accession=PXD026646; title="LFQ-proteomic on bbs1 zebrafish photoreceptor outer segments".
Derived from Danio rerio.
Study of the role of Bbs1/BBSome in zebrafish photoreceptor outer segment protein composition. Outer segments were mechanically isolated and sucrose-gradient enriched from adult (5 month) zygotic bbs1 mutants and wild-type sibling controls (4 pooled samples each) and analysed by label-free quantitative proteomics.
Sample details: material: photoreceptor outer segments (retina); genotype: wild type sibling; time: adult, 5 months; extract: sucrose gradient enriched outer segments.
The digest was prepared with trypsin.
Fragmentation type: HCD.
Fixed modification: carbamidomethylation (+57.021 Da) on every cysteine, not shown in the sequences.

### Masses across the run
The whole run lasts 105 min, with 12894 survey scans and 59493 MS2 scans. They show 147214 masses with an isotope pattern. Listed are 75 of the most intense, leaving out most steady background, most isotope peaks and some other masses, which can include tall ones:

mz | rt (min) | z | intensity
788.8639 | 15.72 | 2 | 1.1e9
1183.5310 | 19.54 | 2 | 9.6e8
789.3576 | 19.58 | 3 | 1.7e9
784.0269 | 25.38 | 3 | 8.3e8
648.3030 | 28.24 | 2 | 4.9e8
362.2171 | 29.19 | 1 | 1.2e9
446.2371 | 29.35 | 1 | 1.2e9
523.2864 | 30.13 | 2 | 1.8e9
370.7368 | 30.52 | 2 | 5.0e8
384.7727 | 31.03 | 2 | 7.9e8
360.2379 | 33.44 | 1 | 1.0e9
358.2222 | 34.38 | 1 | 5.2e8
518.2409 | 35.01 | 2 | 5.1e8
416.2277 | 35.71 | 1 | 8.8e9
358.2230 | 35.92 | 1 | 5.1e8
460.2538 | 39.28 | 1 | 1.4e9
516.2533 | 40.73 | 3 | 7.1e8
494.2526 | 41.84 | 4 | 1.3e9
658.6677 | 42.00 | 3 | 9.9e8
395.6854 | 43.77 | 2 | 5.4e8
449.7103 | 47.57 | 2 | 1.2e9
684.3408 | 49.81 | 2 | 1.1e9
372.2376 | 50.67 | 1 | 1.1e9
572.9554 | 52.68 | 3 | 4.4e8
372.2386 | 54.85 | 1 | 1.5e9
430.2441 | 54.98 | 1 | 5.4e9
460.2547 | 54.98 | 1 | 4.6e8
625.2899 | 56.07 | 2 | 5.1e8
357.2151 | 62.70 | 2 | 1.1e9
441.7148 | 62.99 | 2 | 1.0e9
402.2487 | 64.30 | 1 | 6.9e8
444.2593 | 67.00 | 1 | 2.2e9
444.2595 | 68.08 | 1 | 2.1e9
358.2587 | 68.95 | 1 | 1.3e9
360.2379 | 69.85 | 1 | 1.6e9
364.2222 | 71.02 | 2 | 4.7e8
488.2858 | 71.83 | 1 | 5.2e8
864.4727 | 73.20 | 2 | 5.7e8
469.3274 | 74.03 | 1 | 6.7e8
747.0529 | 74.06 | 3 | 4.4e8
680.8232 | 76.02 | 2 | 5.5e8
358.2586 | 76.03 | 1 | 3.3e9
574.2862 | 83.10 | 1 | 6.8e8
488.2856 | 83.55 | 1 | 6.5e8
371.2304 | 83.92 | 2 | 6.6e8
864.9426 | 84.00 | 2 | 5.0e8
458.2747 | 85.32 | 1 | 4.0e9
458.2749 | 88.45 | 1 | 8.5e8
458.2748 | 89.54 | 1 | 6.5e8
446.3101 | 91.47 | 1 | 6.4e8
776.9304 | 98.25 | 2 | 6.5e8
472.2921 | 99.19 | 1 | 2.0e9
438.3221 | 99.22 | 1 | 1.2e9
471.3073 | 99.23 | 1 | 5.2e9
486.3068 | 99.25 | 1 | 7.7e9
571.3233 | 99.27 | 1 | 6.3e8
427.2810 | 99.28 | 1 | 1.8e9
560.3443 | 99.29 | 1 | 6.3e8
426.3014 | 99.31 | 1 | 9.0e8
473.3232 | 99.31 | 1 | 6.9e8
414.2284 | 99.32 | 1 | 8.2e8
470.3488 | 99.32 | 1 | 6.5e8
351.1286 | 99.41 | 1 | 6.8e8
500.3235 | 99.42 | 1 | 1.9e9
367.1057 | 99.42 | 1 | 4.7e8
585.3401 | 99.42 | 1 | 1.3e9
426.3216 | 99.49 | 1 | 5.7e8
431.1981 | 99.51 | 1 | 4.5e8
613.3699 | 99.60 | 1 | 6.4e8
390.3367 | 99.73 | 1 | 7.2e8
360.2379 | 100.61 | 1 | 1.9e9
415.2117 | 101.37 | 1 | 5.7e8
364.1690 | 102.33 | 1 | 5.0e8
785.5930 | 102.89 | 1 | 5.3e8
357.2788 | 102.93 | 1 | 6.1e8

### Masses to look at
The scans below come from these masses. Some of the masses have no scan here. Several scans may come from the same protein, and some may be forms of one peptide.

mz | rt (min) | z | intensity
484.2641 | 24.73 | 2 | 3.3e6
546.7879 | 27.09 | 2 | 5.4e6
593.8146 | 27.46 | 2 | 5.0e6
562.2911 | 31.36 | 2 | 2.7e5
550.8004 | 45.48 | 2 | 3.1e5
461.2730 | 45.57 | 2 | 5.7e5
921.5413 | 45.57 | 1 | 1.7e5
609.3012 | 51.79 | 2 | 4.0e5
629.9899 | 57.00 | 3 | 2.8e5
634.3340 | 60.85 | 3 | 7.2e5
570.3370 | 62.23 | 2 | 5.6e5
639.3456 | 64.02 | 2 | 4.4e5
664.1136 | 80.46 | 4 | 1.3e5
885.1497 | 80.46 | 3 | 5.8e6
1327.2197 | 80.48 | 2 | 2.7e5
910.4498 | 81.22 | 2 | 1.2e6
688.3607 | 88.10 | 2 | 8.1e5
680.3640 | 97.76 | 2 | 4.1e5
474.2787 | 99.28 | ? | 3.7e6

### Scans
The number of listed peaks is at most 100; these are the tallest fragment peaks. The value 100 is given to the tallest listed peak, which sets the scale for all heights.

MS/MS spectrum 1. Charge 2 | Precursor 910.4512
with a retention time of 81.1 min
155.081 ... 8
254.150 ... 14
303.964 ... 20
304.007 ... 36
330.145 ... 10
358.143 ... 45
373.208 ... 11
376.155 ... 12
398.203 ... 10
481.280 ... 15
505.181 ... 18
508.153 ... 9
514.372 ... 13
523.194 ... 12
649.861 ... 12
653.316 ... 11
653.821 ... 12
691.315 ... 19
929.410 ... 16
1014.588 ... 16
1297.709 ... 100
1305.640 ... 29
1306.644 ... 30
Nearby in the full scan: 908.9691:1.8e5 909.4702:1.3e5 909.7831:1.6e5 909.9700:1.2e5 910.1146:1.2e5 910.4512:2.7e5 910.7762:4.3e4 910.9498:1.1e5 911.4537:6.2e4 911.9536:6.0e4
Leading candidate: EM(ox)VM(ox)PGEDTAVNLILR - 90%
Interpreted peaks: 514.372 y4, 1014.588 y9, 1297.709 y12, 376.155 b3, 523.194 b4, 358.143 b3-H2O, 505.181 b4-H2O, 155.081 int(PG)

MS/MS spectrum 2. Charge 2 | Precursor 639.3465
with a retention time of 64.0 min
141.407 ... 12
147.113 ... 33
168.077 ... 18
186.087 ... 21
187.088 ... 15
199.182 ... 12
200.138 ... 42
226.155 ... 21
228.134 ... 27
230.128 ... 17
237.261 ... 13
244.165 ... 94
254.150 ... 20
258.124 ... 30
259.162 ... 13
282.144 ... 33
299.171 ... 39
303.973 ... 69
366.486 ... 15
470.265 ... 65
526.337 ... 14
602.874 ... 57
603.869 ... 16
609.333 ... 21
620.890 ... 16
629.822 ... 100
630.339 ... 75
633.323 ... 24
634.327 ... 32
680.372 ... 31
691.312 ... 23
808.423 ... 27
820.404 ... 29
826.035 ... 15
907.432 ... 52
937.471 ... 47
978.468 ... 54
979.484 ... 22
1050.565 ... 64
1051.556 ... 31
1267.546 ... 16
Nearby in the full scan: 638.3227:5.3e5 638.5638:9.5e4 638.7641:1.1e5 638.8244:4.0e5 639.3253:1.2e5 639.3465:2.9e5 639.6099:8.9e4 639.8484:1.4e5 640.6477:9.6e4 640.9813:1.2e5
Leading candidate: QVLEQALSAYR - 99%
Interpreted peaks: 609.333 y5, 680.372 y6, 808.423 y7, 937.471 y8, 1050.565 y9, 228.134 b2, 470.265 b4, 200.138 a2, 630.339 parent-H2O(2+)

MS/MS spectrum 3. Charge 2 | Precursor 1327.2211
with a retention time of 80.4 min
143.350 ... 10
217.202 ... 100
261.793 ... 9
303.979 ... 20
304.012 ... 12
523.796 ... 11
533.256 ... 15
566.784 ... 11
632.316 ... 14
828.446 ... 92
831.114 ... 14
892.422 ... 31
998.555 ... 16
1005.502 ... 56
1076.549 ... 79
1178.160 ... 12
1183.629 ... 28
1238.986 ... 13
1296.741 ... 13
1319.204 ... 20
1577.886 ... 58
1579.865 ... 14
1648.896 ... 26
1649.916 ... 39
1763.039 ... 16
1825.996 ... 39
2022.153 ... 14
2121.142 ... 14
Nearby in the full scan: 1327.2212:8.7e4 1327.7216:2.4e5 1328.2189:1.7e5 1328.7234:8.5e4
Leading candidate: AVENVNQHIAPALIGQGIPVVEQEK - 90%
Interpreted peaks: 533.256 y4, 632.316 y5, 828.446 y7, 998.555 y9, 1183.629 y11, 1296.741 y12, 1577.886 y15, 1648.896 y16, 892.422 b8, 1005.502 b9, 1076.549 b10, 1825.996 b18, 2022.153 b20, 2121.142 b21

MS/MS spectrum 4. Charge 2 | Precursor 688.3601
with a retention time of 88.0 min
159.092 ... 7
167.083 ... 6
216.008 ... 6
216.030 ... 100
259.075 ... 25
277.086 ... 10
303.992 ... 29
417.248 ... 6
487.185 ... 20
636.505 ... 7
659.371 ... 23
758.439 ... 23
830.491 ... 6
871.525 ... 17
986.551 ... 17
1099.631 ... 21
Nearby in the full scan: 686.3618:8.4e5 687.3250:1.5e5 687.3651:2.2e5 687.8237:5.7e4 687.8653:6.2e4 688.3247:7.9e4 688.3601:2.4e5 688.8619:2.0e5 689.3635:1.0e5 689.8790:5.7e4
Leading candidate: EM(ox)LDLVELEIR - 99%
Interpreted peaks: 417.248 y3, 659.371 y5, 758.439 y6, 871.525 y7, 986.551 y8, 1099.631 y9, 277.086 b2, 259.075 b2-H2O, 487.185 b4-H2O

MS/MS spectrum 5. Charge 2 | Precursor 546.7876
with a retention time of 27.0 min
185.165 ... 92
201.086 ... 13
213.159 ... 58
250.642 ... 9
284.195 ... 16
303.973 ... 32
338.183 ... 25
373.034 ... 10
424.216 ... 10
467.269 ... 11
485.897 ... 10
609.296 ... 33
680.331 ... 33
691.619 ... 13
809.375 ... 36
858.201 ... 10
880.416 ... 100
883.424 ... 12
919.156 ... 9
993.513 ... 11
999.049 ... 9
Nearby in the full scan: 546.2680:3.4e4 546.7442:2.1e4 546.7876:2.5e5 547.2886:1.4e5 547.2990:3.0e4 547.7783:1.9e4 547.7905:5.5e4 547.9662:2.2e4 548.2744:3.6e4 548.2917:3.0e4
Leading candidate: VLAEAGGANYK - 99%
Interpreted peaks: 424.216 y3, 609.296 y6, 680.331 y7, 809.375 y8, 880.416 y9, 213.159 b2, 284.195 b3, 185.165 a2, 201.086 int(AE)

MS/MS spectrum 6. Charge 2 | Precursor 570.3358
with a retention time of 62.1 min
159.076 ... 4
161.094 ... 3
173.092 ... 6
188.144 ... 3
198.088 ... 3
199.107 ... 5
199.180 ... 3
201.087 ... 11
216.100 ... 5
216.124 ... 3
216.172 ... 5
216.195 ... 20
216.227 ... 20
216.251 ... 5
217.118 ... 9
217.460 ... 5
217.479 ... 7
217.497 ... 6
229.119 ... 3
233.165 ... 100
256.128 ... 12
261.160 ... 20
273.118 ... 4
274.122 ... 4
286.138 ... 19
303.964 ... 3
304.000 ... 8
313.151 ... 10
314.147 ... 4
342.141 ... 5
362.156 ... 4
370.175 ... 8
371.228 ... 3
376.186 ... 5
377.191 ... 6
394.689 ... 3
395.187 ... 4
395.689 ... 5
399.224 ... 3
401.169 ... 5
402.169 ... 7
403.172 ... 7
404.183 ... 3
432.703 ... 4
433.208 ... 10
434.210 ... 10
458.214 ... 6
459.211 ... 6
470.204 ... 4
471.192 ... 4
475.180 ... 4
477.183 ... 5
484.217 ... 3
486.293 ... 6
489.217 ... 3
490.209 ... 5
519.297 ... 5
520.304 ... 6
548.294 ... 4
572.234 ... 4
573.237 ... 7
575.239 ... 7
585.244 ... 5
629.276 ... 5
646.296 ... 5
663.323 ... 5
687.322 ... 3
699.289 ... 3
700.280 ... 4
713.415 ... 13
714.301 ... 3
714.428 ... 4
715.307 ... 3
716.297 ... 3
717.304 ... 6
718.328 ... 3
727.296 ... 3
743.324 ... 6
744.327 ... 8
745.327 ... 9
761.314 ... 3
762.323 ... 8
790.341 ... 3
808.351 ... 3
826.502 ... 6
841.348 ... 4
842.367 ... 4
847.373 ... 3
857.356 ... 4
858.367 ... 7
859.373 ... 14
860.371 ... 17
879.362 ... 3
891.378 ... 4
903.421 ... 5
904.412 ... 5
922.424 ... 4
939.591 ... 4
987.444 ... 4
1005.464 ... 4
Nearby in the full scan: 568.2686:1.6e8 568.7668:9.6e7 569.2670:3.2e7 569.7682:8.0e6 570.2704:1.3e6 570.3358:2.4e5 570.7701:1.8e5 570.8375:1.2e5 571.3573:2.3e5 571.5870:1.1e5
Leading candidate: unknown

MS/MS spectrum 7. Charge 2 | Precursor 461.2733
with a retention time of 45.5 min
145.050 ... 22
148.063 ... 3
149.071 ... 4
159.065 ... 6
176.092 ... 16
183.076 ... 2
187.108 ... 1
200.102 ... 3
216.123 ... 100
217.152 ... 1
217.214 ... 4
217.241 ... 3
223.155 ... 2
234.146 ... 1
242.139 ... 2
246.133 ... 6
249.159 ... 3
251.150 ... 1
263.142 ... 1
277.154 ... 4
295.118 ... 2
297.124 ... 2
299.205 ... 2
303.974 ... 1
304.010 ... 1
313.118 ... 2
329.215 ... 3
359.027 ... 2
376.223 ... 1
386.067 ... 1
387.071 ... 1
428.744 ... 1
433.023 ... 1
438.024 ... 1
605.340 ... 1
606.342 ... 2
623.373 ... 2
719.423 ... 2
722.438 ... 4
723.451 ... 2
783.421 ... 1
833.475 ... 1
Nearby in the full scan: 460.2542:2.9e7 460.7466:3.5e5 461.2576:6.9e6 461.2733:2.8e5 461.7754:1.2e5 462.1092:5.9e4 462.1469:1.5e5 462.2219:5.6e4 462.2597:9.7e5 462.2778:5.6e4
Leading candidate: AQVYILSK - 90%
Interpreted peaks: 234.146 y2, 623.373 y5, 722.438 y6, 200.102 b2, 329.215 y3-H2O, 606.342 y5-NH3, 833.475 y7-NH3, 183.076 b2-NH3

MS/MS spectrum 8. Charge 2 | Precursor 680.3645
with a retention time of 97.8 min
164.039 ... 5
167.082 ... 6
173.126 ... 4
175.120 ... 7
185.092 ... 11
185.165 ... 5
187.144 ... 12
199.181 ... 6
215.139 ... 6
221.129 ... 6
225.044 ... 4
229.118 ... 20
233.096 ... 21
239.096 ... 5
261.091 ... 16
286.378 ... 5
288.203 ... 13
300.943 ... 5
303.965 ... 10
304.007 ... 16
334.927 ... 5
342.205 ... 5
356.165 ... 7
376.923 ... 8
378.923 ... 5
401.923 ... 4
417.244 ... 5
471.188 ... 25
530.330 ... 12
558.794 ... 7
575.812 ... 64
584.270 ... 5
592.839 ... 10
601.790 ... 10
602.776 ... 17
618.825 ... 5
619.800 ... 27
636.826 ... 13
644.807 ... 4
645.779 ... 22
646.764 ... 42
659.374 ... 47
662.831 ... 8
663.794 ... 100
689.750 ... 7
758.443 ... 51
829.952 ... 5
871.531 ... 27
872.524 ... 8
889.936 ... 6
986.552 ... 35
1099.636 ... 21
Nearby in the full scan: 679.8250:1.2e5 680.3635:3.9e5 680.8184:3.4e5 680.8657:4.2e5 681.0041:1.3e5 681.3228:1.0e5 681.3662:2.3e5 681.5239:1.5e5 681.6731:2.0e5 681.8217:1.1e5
Relative to scan 4, the neutral mass is about 15.99 Da lighter. Shared peaks include scan 4's y3, y5, y6, y7, y8 and y9. Shifted by that mass: that scan's b2 to 261.091.
Leading candidate: EMLDLVELEIR - 99%
Interpreted peaks: 175.120 y1, 288.203 y2, 417.244 y3, 530.330 y4, 659.374 y5, 758.443 y6, 871.531 y7, 986.552 y8, 1099.636 y9, 261.091 b2, 356.165 b3-H2O, 471.188 b4-H2O, 584.270 b5-H2O, 233.096 a2, 342.205 int(LDL)

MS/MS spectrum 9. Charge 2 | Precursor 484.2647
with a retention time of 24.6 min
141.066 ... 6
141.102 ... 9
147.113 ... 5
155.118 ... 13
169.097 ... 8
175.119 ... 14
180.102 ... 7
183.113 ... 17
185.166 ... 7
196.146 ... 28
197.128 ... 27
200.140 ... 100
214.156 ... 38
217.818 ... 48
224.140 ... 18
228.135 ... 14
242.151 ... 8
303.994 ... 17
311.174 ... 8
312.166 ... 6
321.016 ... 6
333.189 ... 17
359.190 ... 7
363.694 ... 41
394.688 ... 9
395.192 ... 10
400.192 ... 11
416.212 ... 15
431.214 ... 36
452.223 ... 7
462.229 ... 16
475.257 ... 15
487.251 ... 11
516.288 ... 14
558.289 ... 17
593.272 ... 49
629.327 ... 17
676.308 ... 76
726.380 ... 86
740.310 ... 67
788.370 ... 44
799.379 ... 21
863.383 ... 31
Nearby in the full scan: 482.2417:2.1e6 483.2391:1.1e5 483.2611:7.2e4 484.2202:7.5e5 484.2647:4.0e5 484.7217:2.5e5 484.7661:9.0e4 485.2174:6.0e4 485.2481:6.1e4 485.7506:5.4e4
Leading candidate: QLPAAAGPDK - 99%
Interpreted peaks: 147.113 y1, 359.190 y3, 416.212 y4, 487.251 y5, 558.289 y6, 629.327 y7, 726.380 y8, 363.694 y8(2+), 242.151 b2, 224.140 b2-H2O, 214.156 a2, 475.257 parent-H2O(2+), 311.174 int(PAAA)

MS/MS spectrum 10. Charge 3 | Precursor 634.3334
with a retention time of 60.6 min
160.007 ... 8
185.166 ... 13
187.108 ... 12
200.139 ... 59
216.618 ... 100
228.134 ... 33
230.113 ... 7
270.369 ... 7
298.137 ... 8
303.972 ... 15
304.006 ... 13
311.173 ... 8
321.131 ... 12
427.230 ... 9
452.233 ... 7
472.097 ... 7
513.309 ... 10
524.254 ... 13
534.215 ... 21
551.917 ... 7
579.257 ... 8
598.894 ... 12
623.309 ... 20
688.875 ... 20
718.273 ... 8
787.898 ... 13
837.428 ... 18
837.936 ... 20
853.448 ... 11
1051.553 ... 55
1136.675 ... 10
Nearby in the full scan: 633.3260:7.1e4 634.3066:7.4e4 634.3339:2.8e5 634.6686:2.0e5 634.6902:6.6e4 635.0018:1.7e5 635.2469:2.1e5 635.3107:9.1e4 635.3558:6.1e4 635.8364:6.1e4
Leading candidate: NIVTGDHIPTPQDLPQR - 90%
Interpreted peaks: 513.309 y4, 853.448 y7, 427.230 y7(2+), 1051.553 y9, 787.898 y14(2+), 837.428 y15(2+), 228.134 b2, 200.139 a2, 837.936 y15(2+)+i

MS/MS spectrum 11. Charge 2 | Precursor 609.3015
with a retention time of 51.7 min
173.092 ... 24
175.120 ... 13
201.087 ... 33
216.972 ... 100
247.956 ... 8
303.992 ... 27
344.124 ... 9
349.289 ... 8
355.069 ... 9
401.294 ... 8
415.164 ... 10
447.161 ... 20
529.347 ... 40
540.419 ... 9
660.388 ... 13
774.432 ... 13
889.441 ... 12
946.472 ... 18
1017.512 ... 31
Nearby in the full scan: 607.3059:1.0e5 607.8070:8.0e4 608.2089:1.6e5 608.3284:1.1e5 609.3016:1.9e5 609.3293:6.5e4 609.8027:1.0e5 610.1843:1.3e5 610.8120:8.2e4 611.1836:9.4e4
Leading candidate: AEAGDNMGALIR - 99%
Interpreted peaks: 175.120 y1, 401.294 y3, 529.347 y5, 660.388 y6, 774.432 y7, 889.441 y8, 946.472 y9, 1017.512 y10, 201.087 b2, 173.092 a2

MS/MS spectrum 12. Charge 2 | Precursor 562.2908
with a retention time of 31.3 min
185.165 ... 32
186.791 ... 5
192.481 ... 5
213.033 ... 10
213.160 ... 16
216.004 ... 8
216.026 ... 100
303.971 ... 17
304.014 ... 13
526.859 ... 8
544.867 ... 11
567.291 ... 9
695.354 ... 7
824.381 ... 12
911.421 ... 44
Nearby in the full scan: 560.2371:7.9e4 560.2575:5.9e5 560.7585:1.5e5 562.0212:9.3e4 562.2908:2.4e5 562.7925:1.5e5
Leading candidate: VLSEQSGTFR - 90%
Interpreted peaks: 567.291 y5, 695.354 y6, 824.381 y7, 911.421 y8, 213.160 b2, 185.165 a2

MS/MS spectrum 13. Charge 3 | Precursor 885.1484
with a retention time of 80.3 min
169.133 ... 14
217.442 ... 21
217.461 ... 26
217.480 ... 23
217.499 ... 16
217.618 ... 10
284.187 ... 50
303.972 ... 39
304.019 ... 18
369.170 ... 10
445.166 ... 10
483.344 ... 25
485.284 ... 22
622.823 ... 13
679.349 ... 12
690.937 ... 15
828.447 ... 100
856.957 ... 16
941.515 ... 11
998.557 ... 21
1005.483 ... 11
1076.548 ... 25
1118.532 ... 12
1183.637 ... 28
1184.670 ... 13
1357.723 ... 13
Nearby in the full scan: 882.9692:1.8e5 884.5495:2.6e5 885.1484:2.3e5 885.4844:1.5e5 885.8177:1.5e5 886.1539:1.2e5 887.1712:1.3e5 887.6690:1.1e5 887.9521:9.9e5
Same neutral mass as scan 3, at another charge and at about the same time. The peaks in common include that scan's b10, y7, y9 and y11.
Leading candidate: AVENVNQHIAPALIGQGIPVVEQEK - 90%
Interpreted peaks: 828.447 y7, 998.557 y9, 1183.637 y11, 1076.548 b10, 622.823 b12(2+), 1357.723 b13, 856.957 b17(2+)

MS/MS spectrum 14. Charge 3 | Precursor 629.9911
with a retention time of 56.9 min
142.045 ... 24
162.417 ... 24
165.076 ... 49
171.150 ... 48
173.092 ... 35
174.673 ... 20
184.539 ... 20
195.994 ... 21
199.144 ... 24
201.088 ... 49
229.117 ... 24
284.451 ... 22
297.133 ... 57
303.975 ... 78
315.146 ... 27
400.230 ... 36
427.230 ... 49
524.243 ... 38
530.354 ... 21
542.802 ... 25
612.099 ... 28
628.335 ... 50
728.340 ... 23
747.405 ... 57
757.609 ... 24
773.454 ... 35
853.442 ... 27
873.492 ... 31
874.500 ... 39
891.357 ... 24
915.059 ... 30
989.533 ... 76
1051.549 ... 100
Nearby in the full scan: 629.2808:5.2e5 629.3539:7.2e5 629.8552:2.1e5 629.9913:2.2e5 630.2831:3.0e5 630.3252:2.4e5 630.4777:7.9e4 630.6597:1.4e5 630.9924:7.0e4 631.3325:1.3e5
Leading candidate: AEITGDHIPTPQDLPQR - 90%
Interpreted peaks: 400.230 y3, 628.335 y5, 853.442 y7, 427.230 y7(2+), 1051.549 y9, 201.088 b2, 173.092 a2

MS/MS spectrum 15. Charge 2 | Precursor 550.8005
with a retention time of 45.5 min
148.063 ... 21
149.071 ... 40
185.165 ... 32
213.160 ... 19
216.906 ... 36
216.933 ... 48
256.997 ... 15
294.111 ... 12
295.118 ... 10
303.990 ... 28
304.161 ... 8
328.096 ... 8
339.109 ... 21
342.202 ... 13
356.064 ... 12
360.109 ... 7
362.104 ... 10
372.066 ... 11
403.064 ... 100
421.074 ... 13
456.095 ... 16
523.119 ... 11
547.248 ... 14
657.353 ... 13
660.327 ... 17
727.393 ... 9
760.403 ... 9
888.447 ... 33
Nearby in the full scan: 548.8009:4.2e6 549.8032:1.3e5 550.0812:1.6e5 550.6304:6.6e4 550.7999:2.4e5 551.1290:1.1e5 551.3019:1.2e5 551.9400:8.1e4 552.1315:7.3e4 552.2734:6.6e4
Leading candidate: LVEVIGADER - 99%
Interpreted peaks: 304.161 y2, 547.248 y5, 660.327 y6, 888.447 y8, 213.160 b2, 342.202 b3, 185.165 a2

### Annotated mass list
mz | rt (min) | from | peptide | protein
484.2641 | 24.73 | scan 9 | QLPAAAGPDK | ensab
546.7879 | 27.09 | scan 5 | VLAEAGGANYK | tufm
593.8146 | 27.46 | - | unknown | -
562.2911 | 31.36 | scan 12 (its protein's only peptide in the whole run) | VLSEQSGTFR | sacm1la (rests on one peptide)
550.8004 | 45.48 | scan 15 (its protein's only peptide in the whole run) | LVEVIGADER | wu:fj62a01 (rests on one peptide)
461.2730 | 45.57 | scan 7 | AQVYILSK | tufm
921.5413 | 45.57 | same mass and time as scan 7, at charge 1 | AQVYILSK | tufm
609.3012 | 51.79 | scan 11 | AEAGDNMGALIR | tufm
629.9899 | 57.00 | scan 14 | AEITGDHIPTPQDLPQR | a variant or close relative of ensab
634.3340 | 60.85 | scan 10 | NIVTGDHIPTPQDLPQR | ensab
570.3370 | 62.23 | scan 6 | unknown | -
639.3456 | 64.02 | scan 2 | QVLEQALSAYR | ppm1bb
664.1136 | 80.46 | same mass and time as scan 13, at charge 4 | AVENVNQHIAPALIGQGIPVVEQEK | eno1b
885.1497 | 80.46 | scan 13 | AVENVNQHIAPALIGQGIPVVEQEK | eno1b
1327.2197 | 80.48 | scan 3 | AVENVNQHIAPALIGQGIPVVEQEK | eno1b
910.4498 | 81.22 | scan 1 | EM(ox)VM(ox)PGEDTAVNLILR | tufm
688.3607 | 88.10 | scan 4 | EM(ox)LDLVELEIR | tufm
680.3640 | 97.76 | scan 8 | EMLDLVELEIR | tufm
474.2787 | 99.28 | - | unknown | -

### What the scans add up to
- Scans 1, 4, 5, 7, 8 and 11: 5 peptides of Elongation factor Tu (tufm, Q5BJ17). These scans cover residues 75-85, 185-195, 311-322, 349-356 and 391-406 of its 448 residues.
- Scans 9, 10 and 14: 3 peptides of Alpha-endosulfine (ensab, A2BF67) or of its close relatives.